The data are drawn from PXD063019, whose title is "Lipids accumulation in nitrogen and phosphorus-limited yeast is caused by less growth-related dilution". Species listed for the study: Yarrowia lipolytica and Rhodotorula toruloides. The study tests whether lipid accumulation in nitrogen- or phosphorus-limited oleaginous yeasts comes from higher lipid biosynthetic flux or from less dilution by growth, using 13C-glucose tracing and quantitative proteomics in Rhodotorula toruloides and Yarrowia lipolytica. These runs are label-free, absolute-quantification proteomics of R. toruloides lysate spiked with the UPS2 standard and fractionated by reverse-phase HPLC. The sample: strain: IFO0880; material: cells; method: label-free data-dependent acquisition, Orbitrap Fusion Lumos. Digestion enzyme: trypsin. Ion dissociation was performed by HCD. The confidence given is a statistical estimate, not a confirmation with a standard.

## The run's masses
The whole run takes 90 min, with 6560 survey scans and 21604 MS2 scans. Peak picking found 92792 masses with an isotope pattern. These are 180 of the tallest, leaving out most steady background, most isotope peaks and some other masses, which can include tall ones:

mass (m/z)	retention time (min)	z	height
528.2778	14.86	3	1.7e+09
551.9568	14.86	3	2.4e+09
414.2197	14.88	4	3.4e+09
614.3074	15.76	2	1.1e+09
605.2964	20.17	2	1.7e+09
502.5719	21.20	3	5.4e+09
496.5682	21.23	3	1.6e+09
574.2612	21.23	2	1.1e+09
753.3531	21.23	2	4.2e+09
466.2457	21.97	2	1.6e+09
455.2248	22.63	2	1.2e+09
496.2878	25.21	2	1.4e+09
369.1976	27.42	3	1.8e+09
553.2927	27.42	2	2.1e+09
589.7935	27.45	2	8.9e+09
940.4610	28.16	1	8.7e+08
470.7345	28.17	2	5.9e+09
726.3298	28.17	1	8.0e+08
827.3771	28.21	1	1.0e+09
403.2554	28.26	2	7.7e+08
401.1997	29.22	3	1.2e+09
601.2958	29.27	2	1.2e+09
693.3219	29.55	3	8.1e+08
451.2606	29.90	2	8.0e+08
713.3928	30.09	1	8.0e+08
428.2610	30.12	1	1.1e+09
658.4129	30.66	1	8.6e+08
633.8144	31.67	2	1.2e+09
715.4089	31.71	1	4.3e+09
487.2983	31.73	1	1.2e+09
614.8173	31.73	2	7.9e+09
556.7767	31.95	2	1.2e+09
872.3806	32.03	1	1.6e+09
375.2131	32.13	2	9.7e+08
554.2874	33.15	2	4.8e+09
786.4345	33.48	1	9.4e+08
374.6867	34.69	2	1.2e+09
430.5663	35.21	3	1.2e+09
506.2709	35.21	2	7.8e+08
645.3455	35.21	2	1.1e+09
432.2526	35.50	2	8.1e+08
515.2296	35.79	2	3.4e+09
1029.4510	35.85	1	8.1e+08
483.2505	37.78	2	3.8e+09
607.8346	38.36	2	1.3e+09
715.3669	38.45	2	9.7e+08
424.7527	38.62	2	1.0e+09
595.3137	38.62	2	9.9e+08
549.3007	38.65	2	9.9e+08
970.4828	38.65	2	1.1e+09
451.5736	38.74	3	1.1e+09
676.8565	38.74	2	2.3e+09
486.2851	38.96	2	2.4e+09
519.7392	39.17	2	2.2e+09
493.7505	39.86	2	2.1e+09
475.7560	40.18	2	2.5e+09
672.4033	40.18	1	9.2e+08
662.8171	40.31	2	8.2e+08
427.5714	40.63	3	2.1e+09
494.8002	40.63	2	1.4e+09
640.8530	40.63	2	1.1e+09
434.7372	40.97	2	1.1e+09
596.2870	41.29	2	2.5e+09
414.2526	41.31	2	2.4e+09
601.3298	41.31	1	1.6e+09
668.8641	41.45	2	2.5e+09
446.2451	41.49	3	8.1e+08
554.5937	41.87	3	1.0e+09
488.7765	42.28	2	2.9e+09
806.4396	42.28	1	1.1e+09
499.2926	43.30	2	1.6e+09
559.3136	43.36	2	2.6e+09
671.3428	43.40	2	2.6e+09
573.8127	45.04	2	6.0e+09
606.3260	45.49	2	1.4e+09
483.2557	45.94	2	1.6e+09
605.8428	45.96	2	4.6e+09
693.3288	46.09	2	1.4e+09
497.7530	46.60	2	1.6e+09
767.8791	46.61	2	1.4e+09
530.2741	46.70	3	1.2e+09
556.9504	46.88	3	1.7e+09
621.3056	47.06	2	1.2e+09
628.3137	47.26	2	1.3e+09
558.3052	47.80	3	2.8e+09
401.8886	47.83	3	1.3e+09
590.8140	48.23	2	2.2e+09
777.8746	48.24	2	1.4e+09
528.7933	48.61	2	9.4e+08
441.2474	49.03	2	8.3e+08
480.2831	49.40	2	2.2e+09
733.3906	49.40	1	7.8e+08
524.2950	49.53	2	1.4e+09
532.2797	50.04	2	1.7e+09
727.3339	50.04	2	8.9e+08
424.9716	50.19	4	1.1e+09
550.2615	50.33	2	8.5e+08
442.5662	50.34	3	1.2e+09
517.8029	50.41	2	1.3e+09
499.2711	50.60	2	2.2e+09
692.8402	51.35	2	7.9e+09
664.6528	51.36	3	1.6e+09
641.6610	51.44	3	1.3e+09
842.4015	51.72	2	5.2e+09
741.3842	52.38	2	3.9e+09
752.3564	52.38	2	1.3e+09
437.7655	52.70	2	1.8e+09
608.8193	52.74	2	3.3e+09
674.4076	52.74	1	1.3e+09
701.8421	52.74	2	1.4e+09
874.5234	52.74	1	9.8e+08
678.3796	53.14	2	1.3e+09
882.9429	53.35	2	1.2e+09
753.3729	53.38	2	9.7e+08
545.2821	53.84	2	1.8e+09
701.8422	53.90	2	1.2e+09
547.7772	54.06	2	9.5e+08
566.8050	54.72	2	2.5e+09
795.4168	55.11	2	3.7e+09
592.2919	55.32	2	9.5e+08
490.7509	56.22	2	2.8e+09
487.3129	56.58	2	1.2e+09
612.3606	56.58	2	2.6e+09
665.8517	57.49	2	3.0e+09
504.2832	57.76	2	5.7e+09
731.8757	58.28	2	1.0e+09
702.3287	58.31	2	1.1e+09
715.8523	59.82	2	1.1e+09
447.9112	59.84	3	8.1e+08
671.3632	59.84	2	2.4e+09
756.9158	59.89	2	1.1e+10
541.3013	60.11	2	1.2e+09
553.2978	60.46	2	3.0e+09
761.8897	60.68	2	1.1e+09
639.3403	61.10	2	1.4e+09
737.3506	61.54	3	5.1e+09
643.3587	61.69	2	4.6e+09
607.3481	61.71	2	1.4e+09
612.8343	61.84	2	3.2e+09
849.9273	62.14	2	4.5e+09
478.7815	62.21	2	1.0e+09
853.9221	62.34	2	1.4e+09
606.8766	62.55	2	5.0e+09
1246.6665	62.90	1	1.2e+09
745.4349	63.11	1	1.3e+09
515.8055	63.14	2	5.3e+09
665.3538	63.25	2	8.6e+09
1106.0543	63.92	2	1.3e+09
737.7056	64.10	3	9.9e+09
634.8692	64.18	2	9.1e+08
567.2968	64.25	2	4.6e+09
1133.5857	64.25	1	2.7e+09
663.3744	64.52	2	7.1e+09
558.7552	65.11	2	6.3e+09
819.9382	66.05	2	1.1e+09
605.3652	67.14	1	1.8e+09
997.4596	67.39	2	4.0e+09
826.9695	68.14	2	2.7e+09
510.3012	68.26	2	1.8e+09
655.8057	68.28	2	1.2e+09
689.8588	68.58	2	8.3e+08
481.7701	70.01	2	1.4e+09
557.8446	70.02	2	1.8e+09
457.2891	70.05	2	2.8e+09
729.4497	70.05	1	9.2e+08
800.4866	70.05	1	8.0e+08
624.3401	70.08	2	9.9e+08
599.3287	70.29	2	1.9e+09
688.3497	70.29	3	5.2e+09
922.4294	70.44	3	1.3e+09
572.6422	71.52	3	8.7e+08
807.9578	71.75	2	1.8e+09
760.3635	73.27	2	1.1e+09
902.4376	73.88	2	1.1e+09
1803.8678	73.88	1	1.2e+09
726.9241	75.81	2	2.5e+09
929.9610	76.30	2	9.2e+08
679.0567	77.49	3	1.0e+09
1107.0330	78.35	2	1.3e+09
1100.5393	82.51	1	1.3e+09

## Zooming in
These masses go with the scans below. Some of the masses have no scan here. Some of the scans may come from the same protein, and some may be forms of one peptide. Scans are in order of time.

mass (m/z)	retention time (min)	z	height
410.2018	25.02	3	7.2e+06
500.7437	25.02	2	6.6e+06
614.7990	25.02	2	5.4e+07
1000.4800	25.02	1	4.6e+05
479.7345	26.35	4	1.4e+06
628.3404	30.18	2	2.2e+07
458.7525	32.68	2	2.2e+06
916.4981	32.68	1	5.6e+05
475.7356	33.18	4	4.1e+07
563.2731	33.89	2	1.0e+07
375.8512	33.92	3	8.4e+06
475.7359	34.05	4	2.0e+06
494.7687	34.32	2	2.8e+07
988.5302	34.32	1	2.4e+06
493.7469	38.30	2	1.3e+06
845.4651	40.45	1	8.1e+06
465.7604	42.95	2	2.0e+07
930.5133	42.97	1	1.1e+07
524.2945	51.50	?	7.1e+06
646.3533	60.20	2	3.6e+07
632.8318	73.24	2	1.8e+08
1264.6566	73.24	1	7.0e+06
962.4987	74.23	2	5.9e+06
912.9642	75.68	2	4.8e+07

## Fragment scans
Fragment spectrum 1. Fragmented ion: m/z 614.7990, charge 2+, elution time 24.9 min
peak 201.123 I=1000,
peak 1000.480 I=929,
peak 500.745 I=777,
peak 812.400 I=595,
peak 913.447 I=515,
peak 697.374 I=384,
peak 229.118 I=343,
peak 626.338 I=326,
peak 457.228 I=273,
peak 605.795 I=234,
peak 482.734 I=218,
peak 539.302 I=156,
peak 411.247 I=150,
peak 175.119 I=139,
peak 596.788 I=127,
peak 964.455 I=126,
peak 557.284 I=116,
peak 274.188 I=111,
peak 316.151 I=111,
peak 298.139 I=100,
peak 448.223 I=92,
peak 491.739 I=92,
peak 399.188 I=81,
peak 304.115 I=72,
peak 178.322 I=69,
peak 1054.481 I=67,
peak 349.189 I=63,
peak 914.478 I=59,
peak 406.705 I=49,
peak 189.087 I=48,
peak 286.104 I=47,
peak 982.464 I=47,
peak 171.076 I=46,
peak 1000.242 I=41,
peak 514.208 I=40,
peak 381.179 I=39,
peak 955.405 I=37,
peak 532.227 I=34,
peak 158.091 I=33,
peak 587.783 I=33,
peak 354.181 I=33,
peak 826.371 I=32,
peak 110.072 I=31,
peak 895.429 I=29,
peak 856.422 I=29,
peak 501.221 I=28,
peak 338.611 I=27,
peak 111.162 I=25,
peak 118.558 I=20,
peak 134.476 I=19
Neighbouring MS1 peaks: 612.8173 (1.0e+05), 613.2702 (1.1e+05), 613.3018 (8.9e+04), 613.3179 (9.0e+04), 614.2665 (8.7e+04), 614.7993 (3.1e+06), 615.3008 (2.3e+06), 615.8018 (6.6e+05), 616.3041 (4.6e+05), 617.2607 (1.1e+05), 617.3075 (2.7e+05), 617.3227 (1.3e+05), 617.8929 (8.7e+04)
Best candidate: DLSTDASQHVR
Probability correct: 0.99
From: BY PROTMAP: gi|647394773|emb|CDR36007.1| RHTO0S01e12134g1_1 [Rhodosporidium toruloides] (FGENESH: predicted gene_2.362, A0A0K3C9M3)
Peak assignments:
mz,ion
175.119,y1
274.188,y2
411.247,y3
539.302,y4
626.338,y5
697.374,y6
349.189,y6^2
812.400,y7
406.705,y7^2
913.447,y8
457.228,y8^2
1000.480,y9
500.745,y9^2
557.284,y10^2
229.118,b2
316.151,b3
532.227,b5
955.405,b9
1054.481,b10
158.091,y1-NH3
448.223,y8-H2O^2
982.464,y9-H2O
491.739,y9-H2O^2
298.139,b3-H2O
399.188,b4-H2O
201.123,a2
605.795,parent-H2O^2
171.076,int ST-H2O
189.087,int ST
286.104,int STD-H2O
304.115,int STD
110.072,immonium H

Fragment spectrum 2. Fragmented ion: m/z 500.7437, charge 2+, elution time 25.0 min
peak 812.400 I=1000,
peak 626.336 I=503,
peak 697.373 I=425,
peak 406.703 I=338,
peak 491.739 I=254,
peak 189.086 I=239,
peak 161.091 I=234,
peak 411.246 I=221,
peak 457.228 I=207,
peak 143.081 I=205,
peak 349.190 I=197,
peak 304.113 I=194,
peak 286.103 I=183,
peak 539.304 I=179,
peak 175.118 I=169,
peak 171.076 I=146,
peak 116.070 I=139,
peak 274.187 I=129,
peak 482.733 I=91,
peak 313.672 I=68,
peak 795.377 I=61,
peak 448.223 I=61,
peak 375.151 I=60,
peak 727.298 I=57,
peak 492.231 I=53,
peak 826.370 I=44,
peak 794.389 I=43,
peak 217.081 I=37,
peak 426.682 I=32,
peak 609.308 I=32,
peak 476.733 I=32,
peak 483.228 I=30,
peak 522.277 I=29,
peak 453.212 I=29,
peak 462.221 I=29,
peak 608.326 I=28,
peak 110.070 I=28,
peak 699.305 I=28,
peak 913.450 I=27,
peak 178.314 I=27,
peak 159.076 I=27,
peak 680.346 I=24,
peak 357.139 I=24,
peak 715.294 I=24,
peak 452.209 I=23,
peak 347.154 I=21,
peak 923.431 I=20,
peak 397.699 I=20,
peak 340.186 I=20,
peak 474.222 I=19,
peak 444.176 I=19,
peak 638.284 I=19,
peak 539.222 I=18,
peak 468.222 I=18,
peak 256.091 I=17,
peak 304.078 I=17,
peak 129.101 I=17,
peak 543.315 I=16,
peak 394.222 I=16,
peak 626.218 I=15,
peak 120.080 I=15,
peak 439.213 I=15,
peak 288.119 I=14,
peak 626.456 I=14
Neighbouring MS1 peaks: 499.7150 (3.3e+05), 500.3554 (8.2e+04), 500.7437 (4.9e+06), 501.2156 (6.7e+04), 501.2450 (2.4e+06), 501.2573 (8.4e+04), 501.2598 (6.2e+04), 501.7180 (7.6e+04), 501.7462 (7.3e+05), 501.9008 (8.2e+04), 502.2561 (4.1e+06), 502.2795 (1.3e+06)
Compared with scan 1, the neutral mass is about 228.11 Da lighter. The two peak together, so the shorter may have broken off the longer in the ion source. Shared peaks include scan 1's y4, y5, y6, y6^2, y7, y7^2, y8 and y8^2. Shifted by that mass: that scan's b5 to 304.113 (b3 here), b9 to 727.298 (b7 here), b10 to 826.370 (b8 here).
Best candidate: STDASQHVR
Probability correct: 0.99
From: BY PROTMAP: gi|647394773|emb|CDR36007.1| RHTO0S01e12134g1_1 [Rhodosporidium toruloides] (FGENESH: predicted gene_2.362, A0A0K3C9M3)
Peak assignments:
mz,ion
175.118,y1
274.187,y2
411.246,y3
539.304,y4
626.336,y5
313.672,y5^2
697.373,y6
349.190,y6^2
812.400,y7
406.703,y7^2
913.450,y8
457.228,y8^2
189.086,b2
304.113,b3
375.151,b4
727.298,b7
826.370,b8
394.222,y3-NH3
522.277,y4-NH3
608.326,y5-H2O
609.308,y5-NH3
680.346,y6-NH3
340.186,y6-H2O^2
794.389,y7-H2O
795.377,y7-NH3
397.699,y7-H2O^2
448.223,y8-H2O^2
171.076,b2-H2O
286.103,b3-H2O
357.139,b4-H2O
444.176,b5-H2O
161.091,a2
347.154,a4
699.305,a7
491.739,parent-H2O^2
492.231,parent-NH3^2
159.076,int AS
217.081,int TD
288.119,int TDA
110.070,immonium H

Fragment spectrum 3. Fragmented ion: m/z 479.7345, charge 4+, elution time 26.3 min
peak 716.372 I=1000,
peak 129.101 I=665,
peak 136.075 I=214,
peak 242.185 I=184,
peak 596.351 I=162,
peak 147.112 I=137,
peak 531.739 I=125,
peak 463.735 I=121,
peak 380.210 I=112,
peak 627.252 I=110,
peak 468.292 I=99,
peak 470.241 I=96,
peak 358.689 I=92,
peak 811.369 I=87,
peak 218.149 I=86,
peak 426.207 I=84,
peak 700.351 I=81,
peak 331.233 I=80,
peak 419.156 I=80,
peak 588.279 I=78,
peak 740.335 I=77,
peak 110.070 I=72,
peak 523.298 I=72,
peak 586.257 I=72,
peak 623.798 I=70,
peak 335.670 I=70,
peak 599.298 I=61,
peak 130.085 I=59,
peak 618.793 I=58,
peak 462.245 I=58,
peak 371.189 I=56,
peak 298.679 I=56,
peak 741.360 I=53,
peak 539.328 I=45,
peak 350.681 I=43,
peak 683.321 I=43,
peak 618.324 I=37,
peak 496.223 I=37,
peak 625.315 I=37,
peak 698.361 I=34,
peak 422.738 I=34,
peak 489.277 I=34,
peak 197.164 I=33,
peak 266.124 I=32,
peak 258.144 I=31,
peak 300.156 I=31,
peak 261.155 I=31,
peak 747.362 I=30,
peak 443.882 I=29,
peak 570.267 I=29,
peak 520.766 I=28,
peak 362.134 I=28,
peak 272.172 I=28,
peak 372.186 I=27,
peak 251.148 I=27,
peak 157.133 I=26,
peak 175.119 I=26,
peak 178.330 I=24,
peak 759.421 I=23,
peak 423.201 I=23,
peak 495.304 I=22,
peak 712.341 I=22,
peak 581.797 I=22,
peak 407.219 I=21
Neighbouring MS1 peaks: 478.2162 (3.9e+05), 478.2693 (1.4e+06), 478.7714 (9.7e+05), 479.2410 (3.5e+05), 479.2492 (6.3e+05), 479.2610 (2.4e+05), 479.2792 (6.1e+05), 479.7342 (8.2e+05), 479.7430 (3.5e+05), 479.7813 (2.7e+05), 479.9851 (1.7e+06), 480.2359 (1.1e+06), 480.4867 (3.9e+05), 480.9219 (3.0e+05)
Best candidate: PRPTAM[Oxidation]ALADEEEEGRK
Probability correct: 0.99
From: RNA-binding protein 25 (AAT19DRAFT_9120, A0A2T0AJ86)
Peak assignments:
mz,ion
147.112,y1
489.277,y4
618.324,y5
747.362,y6
496.223,y8^2
531.739,y9^2
588.279,y10^2
623.798,y11^2
523.298,b5
335.670,b6^2
371.189,b7^2
520.766,b10^2
129.101,y1-H2O
130.085,y1-NH3
495.304,a5
463.735,parent-CH4SO^4

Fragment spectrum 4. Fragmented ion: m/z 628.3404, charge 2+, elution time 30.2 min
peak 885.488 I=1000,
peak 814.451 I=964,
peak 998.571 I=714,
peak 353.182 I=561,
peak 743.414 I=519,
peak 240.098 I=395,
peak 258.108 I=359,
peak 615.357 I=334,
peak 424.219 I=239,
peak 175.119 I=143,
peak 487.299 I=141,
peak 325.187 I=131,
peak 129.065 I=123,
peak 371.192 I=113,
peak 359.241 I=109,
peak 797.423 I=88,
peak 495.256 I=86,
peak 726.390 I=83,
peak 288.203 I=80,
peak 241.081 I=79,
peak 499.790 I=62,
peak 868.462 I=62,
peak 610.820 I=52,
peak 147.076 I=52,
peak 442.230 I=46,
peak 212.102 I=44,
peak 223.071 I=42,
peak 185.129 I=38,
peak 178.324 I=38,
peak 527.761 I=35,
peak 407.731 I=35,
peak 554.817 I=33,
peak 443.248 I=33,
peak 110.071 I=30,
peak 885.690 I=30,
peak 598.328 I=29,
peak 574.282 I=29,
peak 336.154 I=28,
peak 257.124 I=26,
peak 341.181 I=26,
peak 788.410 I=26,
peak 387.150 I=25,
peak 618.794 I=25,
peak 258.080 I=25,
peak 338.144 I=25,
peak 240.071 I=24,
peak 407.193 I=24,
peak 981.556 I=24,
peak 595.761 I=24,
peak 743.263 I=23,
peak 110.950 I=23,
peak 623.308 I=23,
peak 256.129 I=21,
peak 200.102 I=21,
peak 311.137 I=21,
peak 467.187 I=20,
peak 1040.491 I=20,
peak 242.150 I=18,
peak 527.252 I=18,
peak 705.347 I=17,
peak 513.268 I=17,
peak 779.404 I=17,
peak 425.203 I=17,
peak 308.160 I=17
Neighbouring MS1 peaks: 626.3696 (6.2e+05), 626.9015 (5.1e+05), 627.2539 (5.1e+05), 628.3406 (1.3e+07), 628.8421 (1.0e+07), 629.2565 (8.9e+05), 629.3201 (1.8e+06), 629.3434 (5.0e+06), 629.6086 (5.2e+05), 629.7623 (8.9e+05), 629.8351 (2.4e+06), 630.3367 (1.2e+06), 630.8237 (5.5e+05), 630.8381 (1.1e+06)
Best candidate: EQLAAQQQALR
Probability correct: 0.99
From: Uncharacterized protein (FGENESH: predicted gene_5.342, A0A0K3CI94)
Peak assignments:
mz,ion
175.119,y1
288.203,y2
359.241,y3
487.299,y4
615.357,y5
743.414,y6
814.451,y7
407.731,y7^2
885.488,y8
443.248,y8^2
998.571,y9
499.790,y9^2
258.108,b2
371.192,b3
442.230,b4
513.268,b5
598.328,y5-NH3
726.390,y6-NH3
797.423,y7-NH3
868.462,y8-NH3
981.556,y9-NH3
240.098,b2-H2O
241.081,b2-NH3
353.182,b3-H2O
424.219,b4-H2O
425.203,b4-NH3
495.256,b5-H2O
623.308,b6-H2O
185.129,int LA
200.102,int AQ
242.150,int QL
257.124,int QQ

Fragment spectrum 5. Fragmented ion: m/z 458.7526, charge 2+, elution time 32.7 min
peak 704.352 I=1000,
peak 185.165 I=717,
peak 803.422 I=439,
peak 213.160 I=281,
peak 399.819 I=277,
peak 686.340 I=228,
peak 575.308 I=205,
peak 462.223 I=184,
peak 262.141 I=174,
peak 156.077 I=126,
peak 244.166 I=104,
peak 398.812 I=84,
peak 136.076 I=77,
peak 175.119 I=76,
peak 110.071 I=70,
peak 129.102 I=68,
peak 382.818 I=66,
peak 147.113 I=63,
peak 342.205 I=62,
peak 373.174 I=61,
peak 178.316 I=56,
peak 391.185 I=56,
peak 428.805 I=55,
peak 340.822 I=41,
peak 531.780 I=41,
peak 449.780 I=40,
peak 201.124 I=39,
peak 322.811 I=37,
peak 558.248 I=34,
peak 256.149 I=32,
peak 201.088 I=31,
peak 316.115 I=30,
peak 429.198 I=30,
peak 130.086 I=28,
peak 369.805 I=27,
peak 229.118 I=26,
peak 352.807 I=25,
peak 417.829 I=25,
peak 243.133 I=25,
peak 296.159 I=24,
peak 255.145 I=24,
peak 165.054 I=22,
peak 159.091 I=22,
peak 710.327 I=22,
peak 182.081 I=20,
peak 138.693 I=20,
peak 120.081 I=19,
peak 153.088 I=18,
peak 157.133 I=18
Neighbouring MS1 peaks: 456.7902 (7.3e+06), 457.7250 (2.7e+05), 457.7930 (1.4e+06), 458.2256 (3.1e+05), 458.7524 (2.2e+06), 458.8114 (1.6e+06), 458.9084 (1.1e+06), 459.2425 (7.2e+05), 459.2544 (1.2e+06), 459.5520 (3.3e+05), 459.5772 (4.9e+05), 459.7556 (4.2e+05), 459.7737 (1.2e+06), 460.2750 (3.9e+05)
Best candidate: IVELAEDK
Probability correct: 0.99
From: BY PROTMAP: gi|647394773|emb|CDR36007.1| RHTO0S01e12134g1_1 [Rhodosporidium toruloides] (FGENESH: predicted gene_2.362, A0A0K3C9M3)
Peak assignments:
mz,ion
147.113,y1
262.141,y2
391.185,y3
462.223,y4
575.308,y5
704.352,y6
803.422,y7
213.160,b2
342.205,b3
129.102,y1-H2O
130.086,y1-NH3
373.174,y3-H2O
686.340,y6-H2O
185.165,a2
201.088,int AE
201.124,int VE-CO
229.118,int VE
243.133,int EL
316.115,int AED
429.198,int LAED

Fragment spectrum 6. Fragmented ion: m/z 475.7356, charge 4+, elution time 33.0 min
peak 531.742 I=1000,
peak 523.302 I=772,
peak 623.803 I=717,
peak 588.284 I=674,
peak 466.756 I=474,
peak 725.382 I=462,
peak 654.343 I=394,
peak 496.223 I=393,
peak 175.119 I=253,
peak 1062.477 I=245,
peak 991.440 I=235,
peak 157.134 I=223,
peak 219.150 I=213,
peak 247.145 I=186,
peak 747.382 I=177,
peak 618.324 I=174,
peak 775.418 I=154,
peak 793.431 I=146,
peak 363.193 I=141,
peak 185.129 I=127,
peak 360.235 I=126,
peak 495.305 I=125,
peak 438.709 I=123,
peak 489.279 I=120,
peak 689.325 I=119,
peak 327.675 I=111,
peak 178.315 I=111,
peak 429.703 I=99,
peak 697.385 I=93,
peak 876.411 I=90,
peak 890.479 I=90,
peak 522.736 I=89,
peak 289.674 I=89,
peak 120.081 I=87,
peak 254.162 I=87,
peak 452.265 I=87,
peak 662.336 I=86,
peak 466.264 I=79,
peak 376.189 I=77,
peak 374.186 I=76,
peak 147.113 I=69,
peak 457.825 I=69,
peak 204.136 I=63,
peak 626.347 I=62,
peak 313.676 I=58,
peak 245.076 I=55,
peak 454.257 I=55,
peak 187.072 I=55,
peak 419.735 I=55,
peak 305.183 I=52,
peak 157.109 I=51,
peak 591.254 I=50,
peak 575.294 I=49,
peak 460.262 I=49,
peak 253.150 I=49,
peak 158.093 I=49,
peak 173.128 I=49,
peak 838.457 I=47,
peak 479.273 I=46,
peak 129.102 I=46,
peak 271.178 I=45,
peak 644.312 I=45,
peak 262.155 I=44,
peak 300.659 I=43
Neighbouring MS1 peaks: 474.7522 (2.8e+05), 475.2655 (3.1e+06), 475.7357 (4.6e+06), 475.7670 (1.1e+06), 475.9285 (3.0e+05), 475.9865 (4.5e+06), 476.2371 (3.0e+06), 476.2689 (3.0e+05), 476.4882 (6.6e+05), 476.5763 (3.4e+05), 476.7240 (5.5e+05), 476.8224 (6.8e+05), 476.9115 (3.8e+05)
Compared with scan 3, the neutral mass is about 16.00 Da lighter. Shared peaks include that scan's b5, y1, y4, y5, y8^2, y9^2, y10^2 and y11^2. Shifted by that mass, divided by the ion's charge: scan 3's b6^2 to 327.675, b7^2 to 363.193.
Best candidate: PRPTAMALADEEEEGRK
Probability correct: 0.99
From: RNA-binding protein 25 (AAT19DRAFT_9120, A0A2T0AJ86)
Peak assignments:
mz,ion
147.113,y1
360.235,y3
489.279,y4
618.324,y5
374.186,y6^2
876.411,y7
438.709,y7^2
991.440,y8
496.223,y8^2
1062.477,y9
531.742,y9^2
588.284,y10^2
623.803,y11^2
689.325,y12^2
254.162,b2
452.265,b4
523.302,b5
262.155,b5^2
654.343,b6
327.675,b6^2
725.382,b7
363.193,b7^2
838.457,b8
419.735,b8^2
129.102,y1-H2O
300.659,y5-H2O^2
429.703,y7-H2O^2
522.736,y9-H2O^2
253.150,b5-H2O^2
495.305,a5
626.347,a6
697.385,a7
157.134,int AL-CO
185.129,int AL
187.072,int AD
245.076,int DE

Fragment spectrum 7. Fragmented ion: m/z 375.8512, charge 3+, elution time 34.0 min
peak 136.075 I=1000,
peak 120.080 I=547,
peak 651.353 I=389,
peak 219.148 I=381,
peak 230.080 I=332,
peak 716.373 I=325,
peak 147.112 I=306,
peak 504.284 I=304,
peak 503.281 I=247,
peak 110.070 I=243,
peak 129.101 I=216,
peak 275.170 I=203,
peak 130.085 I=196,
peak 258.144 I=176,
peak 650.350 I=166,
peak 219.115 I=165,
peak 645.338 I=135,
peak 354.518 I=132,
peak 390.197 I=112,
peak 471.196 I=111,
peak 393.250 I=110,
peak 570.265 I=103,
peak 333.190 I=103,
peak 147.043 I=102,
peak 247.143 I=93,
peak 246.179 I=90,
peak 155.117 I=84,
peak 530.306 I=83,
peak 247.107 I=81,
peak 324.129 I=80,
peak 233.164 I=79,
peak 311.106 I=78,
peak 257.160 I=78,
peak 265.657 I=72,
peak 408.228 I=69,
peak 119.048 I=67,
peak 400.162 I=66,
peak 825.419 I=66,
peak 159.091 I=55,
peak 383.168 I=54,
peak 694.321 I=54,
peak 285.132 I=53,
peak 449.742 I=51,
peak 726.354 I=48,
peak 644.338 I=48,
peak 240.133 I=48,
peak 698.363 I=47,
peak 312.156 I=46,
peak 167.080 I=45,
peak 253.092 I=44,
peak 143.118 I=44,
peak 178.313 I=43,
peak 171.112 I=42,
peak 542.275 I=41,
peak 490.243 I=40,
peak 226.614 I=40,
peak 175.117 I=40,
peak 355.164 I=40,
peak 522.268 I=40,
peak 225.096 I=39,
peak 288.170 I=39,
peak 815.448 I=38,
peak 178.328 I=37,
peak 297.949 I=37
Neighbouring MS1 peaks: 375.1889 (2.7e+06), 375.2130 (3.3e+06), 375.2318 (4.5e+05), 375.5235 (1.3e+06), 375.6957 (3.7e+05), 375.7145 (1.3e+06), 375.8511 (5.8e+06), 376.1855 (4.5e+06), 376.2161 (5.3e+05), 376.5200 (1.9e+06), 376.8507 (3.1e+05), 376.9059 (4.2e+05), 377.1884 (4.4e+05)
Best candidate: YM[Oxidation]VADHFVK
Probability correct: 0.99
From: BY PROTMAP: gi|647394773|emb|CDR36007.1| RHTO0S01e12134g1_1 [Rhodosporidium toruloides] (FGENESH: predicted gene_2.362, A0A0K3C9M3)
Peak assignments:
mz,ion
147.112,y1
246.179,y2
393.250,y3
530.306,y4
265.657,y4^2
645.338,y5
716.373,y6
815.448,y7
408.228,y7^2
311.106,b2
129.101,y1-H2O
130.085,y1-NH3
698.363,y6-H2O
247.107,b2-CH4SO
354.518,parent-CH4SO^3
143.118,int VA-CO
171.112,int VA
219.148,int FV-CO
225.096,int DH-CO
247.143,int FV
253.092,int DH
324.129,int ADH
400.162,int DHF
471.196,int ADHF
110.070,immonium H
120.080,immonium F
136.075,immonium Y

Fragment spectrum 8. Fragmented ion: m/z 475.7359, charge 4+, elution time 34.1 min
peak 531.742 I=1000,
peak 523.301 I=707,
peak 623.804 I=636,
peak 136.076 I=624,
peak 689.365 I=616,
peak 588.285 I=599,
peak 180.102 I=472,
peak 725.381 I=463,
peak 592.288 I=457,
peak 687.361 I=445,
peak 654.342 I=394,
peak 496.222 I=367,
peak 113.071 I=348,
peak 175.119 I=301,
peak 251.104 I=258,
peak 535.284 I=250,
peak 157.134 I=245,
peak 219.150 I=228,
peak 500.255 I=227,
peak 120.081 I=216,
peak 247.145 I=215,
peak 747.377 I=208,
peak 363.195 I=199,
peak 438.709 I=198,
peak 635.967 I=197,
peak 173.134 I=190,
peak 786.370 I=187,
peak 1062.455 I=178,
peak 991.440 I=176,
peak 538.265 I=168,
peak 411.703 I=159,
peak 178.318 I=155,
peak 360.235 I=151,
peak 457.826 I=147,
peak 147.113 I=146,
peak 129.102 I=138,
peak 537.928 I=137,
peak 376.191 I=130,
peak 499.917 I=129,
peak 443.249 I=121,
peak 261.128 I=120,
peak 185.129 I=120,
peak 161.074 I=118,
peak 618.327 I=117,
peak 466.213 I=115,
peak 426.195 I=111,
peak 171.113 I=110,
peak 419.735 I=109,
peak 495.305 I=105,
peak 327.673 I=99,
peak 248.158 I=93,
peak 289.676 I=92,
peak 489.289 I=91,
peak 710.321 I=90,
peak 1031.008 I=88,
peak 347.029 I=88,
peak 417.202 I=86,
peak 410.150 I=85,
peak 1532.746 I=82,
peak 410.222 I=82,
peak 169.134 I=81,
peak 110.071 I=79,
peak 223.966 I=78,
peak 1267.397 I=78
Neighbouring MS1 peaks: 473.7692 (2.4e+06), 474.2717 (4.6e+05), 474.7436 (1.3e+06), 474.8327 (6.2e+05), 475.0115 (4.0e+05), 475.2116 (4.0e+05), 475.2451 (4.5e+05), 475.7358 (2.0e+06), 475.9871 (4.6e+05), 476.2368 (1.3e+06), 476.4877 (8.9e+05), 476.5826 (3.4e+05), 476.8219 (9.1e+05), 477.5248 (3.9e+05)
The same precursor as scan 6. Recurring here: that scan's y4, y5, y7^2, y8, y8^2, y9^2, y10^2 and y11^2.
Best candidate: PRPTAMALADEEEEGRK
Probability correct: 0.99
From: RNA-binding protein 25 (AAT19DRAFT_9120, A0A2T0AJ86)
Peak assignments:
mz,ion
147.113,y1
360.235,y3
489.289,y4
618.327,y5
747.377,y6
438.709,y7^2
991.440,y8
496.222,y8^2
531.742,y9^2
588.285,y10^2
623.804,y11^2
523.301,b5
654.342,b6
327.673,b6^2
725.381,b7
363.195,b7^2
419.735,b8^2
129.102,y1-H2O
495.305,a5

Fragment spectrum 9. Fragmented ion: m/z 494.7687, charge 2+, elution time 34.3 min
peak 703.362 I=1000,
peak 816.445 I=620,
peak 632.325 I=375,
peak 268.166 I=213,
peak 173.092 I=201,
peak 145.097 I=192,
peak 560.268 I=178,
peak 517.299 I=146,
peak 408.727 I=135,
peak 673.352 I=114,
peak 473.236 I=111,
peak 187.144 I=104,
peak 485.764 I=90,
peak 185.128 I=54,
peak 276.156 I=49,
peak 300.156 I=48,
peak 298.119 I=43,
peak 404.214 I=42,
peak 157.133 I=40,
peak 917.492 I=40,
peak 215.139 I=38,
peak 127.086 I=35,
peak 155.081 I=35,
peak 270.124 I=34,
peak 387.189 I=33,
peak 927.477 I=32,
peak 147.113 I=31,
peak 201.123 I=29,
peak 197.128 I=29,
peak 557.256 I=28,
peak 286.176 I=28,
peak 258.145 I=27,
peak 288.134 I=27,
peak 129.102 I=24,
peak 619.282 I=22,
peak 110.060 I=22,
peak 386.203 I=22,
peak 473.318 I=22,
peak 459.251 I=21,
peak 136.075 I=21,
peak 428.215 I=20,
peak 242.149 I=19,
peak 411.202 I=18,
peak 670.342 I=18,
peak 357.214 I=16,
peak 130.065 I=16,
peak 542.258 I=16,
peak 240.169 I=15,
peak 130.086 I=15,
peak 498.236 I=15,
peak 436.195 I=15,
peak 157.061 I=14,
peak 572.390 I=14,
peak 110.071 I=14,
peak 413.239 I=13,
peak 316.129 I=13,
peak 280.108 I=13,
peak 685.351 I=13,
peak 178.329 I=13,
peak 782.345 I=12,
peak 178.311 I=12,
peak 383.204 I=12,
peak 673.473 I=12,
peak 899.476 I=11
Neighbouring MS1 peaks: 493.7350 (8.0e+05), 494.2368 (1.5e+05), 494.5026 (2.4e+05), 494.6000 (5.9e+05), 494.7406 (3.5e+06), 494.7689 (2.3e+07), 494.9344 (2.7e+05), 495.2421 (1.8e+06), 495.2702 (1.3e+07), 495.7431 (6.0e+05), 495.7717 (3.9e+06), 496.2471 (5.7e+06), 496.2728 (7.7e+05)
Best candidate: ATIADLQEK
Probability correct: 0.99
From: Structural maintenance of chromosomes protein (FGENESH: predicted gene_9.460, A0A0K3CJY7)
Peak assignments:
mz,ion
147.113,y1
276.156,y2
404.214,y3
517.299,y4
632.325,y5
703.362,y6
816.445,y7
408.727,y7^2
917.492,y8
459.251,y8^2
173.092,b2
286.176,b3
357.214,b4
129.102,y1-H2O
130.086,y1-NH3
258.145,y2-H2O
386.203,y3-H2O
387.189,y3-NH3
685.351,y6-H2O
899.476,y8-H2O
155.081,b2-H2O
268.166,b3-H2O
145.097,a2
485.764,parent-H2O^2
157.133,int IA-CO
185.128,int IA
187.144,int TI-CO
197.128,int TI-H2O
215.139,int TI
242.149,int LQ
300.156,int IAD
413.239,int IADL
428.215,int ADLQ

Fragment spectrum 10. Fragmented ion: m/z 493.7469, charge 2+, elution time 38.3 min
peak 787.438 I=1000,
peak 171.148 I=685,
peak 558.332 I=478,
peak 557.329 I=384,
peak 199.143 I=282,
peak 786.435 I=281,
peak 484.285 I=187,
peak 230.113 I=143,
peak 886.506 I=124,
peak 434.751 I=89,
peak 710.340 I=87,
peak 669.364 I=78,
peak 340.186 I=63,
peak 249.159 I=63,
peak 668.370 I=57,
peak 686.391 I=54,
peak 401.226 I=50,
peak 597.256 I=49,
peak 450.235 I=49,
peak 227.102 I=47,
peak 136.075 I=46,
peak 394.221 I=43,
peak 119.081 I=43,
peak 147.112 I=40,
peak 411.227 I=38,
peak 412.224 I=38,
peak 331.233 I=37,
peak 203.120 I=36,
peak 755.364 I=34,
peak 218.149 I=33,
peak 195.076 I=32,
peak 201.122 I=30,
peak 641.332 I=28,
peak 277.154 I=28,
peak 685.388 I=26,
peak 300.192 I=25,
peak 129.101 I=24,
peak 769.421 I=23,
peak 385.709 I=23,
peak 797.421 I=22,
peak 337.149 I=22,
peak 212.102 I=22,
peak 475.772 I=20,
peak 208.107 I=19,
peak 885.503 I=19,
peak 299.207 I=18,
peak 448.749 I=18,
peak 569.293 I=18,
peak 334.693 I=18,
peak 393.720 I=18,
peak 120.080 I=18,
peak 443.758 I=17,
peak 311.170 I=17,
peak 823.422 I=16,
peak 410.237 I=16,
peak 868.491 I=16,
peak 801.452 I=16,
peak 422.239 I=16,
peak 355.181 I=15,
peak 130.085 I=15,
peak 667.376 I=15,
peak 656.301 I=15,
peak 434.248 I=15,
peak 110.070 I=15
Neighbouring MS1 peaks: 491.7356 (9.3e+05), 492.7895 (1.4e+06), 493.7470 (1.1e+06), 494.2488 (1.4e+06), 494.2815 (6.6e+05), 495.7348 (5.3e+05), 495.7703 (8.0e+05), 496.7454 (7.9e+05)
Best candidate: YLIC[Nethylmaleimide]GHR
Probability correct: 0.30
From: Structural maintenance of chromosomes protein (FGENESH: predicted gene_9.460, A0A0K3CJY7), if the peptide is right
Peak assignments:
mz,ion
597.256,y4
710.340,y5
823.422,y6
277.154,b2
249.159,a2
110.070,immonium H
136.075,immonium Y

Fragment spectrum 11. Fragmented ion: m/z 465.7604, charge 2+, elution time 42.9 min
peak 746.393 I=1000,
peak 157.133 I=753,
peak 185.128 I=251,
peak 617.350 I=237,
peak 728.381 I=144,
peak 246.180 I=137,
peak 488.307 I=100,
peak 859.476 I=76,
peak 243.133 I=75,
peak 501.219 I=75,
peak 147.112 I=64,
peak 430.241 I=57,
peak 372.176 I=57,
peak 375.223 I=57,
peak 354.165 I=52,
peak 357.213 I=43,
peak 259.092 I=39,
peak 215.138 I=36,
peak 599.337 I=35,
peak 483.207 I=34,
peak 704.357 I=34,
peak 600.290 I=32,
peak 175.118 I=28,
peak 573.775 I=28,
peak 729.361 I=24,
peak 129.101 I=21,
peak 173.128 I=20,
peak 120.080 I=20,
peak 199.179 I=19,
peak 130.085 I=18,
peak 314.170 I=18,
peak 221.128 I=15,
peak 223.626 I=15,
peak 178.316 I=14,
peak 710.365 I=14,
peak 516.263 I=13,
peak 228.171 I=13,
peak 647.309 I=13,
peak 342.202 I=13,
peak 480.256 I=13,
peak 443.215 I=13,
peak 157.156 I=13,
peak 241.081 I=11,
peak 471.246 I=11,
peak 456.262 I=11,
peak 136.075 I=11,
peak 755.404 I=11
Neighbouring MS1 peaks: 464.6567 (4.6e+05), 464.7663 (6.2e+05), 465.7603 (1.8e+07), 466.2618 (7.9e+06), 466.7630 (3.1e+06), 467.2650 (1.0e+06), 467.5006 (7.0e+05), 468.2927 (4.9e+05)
Best candidate: ALEELEVK
Probability correct: 0.98
From: Structural maintenance of chromosomes protein (FGENESH: predicted gene_9.460, A0A0K3CJY7)
Peak assignments:
mz,ion
147.112,y1
246.180,y2
375.223,y3
488.307,y4
617.350,y5
746.393,y6
859.476,y7
430.241,y7^2
185.128,b2
314.170,b3
443.215,b4
129.101,y1-H2O
130.085,y1-NH3
228.171,y2-H2O
357.213,y3-H2O
599.337,y5-H2O
728.381,y6-H2O
729.361,y6-NH3
157.133,a2
215.138,int LE-CO
241.081,int EE-H2O
243.133,int LE
259.092,int EE
342.202,int LEV
354.165,int LEE-H2O
372.176,int LEE
471.246,int ELEV
501.219,int EELE

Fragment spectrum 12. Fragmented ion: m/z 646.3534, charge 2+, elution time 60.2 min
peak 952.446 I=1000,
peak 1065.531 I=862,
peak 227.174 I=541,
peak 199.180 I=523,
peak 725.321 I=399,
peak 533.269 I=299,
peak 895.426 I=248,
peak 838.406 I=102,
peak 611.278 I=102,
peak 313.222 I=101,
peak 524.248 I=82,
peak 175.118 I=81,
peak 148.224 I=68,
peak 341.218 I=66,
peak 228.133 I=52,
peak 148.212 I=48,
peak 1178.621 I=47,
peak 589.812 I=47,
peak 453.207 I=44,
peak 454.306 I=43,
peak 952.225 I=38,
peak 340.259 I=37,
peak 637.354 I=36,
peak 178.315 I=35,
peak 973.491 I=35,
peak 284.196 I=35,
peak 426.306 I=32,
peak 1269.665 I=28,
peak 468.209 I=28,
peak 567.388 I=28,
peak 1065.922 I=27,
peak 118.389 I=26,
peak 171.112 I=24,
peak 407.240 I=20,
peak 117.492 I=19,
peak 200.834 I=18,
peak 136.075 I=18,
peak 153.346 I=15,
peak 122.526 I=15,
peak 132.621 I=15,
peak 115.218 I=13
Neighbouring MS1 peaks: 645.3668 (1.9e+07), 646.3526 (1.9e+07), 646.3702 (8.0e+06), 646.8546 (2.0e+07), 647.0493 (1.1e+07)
Best candidate: LLLGGINSAYDR
Probability correct: 0.99
From: VWFA domain-containing protein (AAT19DRAFT_10659, A0A2S9ZZD5)
Peak assignments:
mz,ion
175.118,y1
453.207,y3
524.248,y4
611.278,y5
725.321,y6
838.406,y7
895.426,y8
952.446,y9
1065.531,y10
533.269,y10^2
1178.621,y11
589.812,y11^2
227.174,b2
340.259,b3
454.306,b5
567.388,b6
468.209,y9-NH3^2
199.180,a2
426.306,a5
637.354,parent-H2O^2
171.112,int LG
228.133,int IN
284.196,int LLG
341.218,int LLGG
136.075,immonium Y

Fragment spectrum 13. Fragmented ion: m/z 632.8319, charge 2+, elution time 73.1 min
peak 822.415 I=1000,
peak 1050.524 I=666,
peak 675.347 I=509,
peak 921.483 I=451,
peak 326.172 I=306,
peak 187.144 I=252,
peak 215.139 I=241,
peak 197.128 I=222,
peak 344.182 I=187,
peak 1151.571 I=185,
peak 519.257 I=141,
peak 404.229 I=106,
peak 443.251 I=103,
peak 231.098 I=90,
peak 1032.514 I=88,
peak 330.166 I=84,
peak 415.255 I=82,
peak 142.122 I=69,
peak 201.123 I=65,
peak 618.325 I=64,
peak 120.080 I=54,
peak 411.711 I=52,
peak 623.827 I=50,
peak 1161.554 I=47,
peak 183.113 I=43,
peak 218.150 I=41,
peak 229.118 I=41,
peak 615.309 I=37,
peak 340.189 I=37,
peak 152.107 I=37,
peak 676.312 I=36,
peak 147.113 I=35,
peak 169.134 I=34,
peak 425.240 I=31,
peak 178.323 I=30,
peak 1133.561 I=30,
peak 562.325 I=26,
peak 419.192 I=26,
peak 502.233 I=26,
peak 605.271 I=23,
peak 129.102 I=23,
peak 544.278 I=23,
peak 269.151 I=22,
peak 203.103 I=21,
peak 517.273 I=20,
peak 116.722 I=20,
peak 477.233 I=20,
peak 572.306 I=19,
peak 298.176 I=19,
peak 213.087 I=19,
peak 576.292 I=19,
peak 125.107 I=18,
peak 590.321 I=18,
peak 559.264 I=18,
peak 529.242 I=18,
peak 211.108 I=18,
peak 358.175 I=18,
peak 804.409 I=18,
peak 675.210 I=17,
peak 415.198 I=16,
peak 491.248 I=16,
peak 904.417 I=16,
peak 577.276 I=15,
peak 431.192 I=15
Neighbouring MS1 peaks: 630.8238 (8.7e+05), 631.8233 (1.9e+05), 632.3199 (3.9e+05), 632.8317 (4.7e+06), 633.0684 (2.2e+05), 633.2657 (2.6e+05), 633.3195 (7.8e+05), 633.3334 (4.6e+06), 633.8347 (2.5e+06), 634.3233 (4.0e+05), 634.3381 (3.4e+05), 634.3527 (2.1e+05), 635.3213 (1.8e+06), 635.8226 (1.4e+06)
Best candidate: LTEVFGVDWAK
Probability correct: 0.99
From: BY PROTMAP: gi|647394773|emb|CDR36007.1| RHTO0S01e12134g1_1 [Rhodosporidium toruloides] (FGENESH: predicted gene_2.362, A0A0K3C9M3)
Peak assignments:
mz,ion
147.113,y1
218.150,y2
404.229,y3
519.257,y4
618.325,y5
675.347,y6
822.415,y7
411.711,y7^2
921.483,y8
1050.524,y9
1151.571,y10
576.292,y10^2
215.139,b2
344.182,b3
443.251,b4
590.321,b5
129.102,y1-H2O
201.123,y2-NH3
502.233,y4-NH3
804.409,y7-H2O
1032.514,y9-H2O
1133.561,y10-H2O
197.128,b2-H2O
326.172,b3-H2O
425.240,b4-H2O
572.306,b5-H2O
187.144,a2
415.255,a4
562.325,a5
623.827,parent-H2O^2
203.103,int TE-CO
211.108,int EV-H2O
213.087,int TE-H2O
229.118,int EV
231.098,int TE
330.166,int TEV
419.192,int FGVD
477.233,int TEVF
120.080,immonium F

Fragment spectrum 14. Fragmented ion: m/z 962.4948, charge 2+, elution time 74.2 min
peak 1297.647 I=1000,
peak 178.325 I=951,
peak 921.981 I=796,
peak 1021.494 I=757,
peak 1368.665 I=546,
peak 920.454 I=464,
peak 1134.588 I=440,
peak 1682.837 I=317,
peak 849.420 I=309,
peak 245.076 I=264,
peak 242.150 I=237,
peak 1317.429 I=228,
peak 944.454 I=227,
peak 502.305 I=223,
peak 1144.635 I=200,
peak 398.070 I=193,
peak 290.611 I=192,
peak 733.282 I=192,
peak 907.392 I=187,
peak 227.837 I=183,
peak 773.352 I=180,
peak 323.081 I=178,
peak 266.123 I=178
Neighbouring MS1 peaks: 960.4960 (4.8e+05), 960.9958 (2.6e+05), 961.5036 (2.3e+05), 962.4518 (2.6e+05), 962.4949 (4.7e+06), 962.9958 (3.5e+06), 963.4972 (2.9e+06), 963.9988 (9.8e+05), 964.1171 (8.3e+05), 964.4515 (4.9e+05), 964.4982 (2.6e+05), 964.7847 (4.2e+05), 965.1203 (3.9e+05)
Best candidate: LQSNLAYLTAMSEINQK
Probability correct: 0.99
From: Uncharacterized protein (FGENESH: predicted gene_5.342, A0A0K3CI94)
Peak assignments:
mz,ion
502.305,y4
849.420,y7
920.454,y8
1021.494,y9
1134.588,y10
1297.647,y11
1368.665,y12
1682.837,y15
242.150,b2

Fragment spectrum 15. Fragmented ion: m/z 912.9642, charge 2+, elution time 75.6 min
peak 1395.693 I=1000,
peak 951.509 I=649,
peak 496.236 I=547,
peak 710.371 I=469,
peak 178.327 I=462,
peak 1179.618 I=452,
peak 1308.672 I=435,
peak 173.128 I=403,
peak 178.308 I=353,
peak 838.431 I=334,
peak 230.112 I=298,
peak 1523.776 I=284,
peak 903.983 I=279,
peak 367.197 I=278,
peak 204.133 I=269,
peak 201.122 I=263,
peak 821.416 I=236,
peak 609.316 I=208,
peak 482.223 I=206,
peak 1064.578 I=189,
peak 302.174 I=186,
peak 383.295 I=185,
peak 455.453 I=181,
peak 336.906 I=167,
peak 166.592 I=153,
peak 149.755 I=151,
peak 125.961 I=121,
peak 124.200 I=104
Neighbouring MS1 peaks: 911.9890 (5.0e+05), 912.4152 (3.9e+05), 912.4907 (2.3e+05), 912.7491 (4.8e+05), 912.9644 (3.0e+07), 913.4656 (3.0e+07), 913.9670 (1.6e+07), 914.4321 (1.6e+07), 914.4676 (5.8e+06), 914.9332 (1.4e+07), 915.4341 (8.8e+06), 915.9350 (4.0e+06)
Best candidate: SLTQSEDLLQTIEYGK
Probability correct: 0.99
From: Structural maintenance of chromosomes protein (FGENESH: predicted gene_9.460, A0A0K3CJY7)
Peak assignments:
mz,ion
204.133,y2
367.197,y3
496.236,y4
609.316,y5
710.371,y6
838.431,y7
951.509,y8
1064.578,y9
1179.618,y10
1308.672,y11
1395.693,y12
1523.776,y13
201.122,b2
302.174,b3
821.416,y7-NH3
173.128,a2
230.112,int TQ

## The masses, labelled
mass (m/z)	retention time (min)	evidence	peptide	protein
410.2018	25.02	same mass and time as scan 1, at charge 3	DLSTDASQHVR	BY PROTMAP: gi|647394773|emb|CDR36007.1| RHTO0S01e12134g1_1 [Rhodosporidium toruloides] (A0A0K3C9M3)
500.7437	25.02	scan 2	STDASQHVR	BY PROTMAP: gi|647394773|emb|CDR36007.1| RHTO0S01e12134g1_1 [Rhodosporidium toruloides] (A0A0K3C9M3)
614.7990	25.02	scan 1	DLSTDASQHVR	BY PROTMAP: gi|647394773|emb|CDR36007.1| RHTO0S01e12134g1_1 [Rhodosporidium toruloides] (A0A0K3C9M3)
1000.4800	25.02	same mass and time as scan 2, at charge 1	STDASQHVR	BY PROTMAP: gi|647394773|emb|CDR36007.1| RHTO0S01e12134g1_1 [Rhodosporidium toruloides] (A0A0K3C9M3)
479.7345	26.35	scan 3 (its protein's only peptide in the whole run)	PRPTAM[Oxidation]ALADEEEEGRK	RNA-binding protein 25 (A0A2T0AJ86) (rests on one peptide)
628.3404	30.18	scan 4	EQLAAQQQALR	Uncharacterized protein (A0A0K3CI94)
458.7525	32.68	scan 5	IVELAEDK	BY PROTMAP: gi|647394773|emb|CDR36007.1| RHTO0S01e12134g1_1 [Rhodosporidium toruloides] (A0A0K3C9M3)
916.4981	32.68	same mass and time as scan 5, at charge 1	IVELAEDK	BY PROTMAP: gi|647394773|emb|CDR36007.1| RHTO0S01e12134g1_1 [Rhodosporidium toruloides] (A0A0K3C9M3)
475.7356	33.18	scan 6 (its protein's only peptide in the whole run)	PRPTAMALADEEEEGRK	RNA-binding protein 25 (A0A2T0AJ86) (rests on one peptide)
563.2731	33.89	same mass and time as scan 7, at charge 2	YM[Oxidation]VADHFVK	BY PROTMAP: gi|647394773|emb|CDR36007.1| RHTO0S01e12134g1_1 [Rhodosporidium toruloides] (A0A0K3C9M3)
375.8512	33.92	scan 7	YM[Oxidation]VADHFVK	BY PROTMAP: gi|647394773|emb|CDR36007.1| RHTO0S01e12134g1_1 [Rhodosporidium toruloides] (A0A0K3C9M3)
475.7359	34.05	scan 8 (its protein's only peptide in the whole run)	PRPTAMALADEEEEGRK	RNA-binding protein 25 (A0A2T0AJ86) (rests on one peptide)
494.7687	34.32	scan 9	ATIADLQEK	Structural maintenance of chromosomes protein (A0A0K3CJY7)
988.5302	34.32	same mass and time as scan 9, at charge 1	ATIADLQEK	Structural maintenance of chromosomes protein (A0A0K3CJY7)
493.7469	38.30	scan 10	YLIC[Nethylmaleimide]GHR (only a guess)	Structural maintenance of chromosomes protein (A0A0K3CJY7), if the peptide is right
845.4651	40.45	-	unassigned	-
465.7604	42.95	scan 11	ALEELEVK	Structural maintenance of chromosomes protein (A0A0K3CJY7)
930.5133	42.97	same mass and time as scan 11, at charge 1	ALEELEVK	Structural maintenance of chromosomes protein (A0A0K3CJY7)
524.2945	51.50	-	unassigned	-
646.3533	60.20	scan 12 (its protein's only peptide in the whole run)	LLLGGINSAYDR	VWFA domain-containing protein (A0A2S9ZZD5) (rests on one peptide)
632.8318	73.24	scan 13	LTEVFGVDWAK	BY PROTMAP: gi|647394773|emb|CDR36007.1| RHTO0S01e12134g1_1 [Rhodosporidium toruloides] (A0A0K3C9M3)
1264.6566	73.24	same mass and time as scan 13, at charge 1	LTEVFGVDWAK	BY PROTMAP: gi|647394773|emb|CDR36007.1| RHTO0S01e12134g1_1 [Rhodosporidium toruloides] (A0A0K3C9M3)
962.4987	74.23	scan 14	LQSNLAYLTAMSEINQK	Uncharacterized protein (A0A0K3CI94)
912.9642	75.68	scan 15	SLTQSEDLLQTIEYGK	Structural maintenance of chromosomes protein (A0A0K3CJY7)

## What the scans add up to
- Scans 1, 2, 5, 7 and 13: 5 peptides of BY PROTMAP: gi|647394773|emb|CDR36007.1| RHTO0S01e12134g1_1 [Rhodosporidium toruloides] (FGENESH: predicted gene_2.362, A0A0K3C9M3). These scans cover residues 261-269, 328-338, 404-411 and 465-475 of its 607 residues.
- Scans 4 and 14: 2 peptides of Uncharacterized protein (FGENESH: predicted gene_5.342, A0A0K3CI94). These scans cover residues 503-519 and 1028-1038 of its 1345 residues.
- Scans 9, 11 and 15: 3 peptides of Structural maintenance of chromosomes protein (FGENESH: predicted gene_9.460, A0A0K3CJY7). These scans cover residues 374-389, 693-700 and 745-753 of its 1205 residues. Scan 10 may belong here too.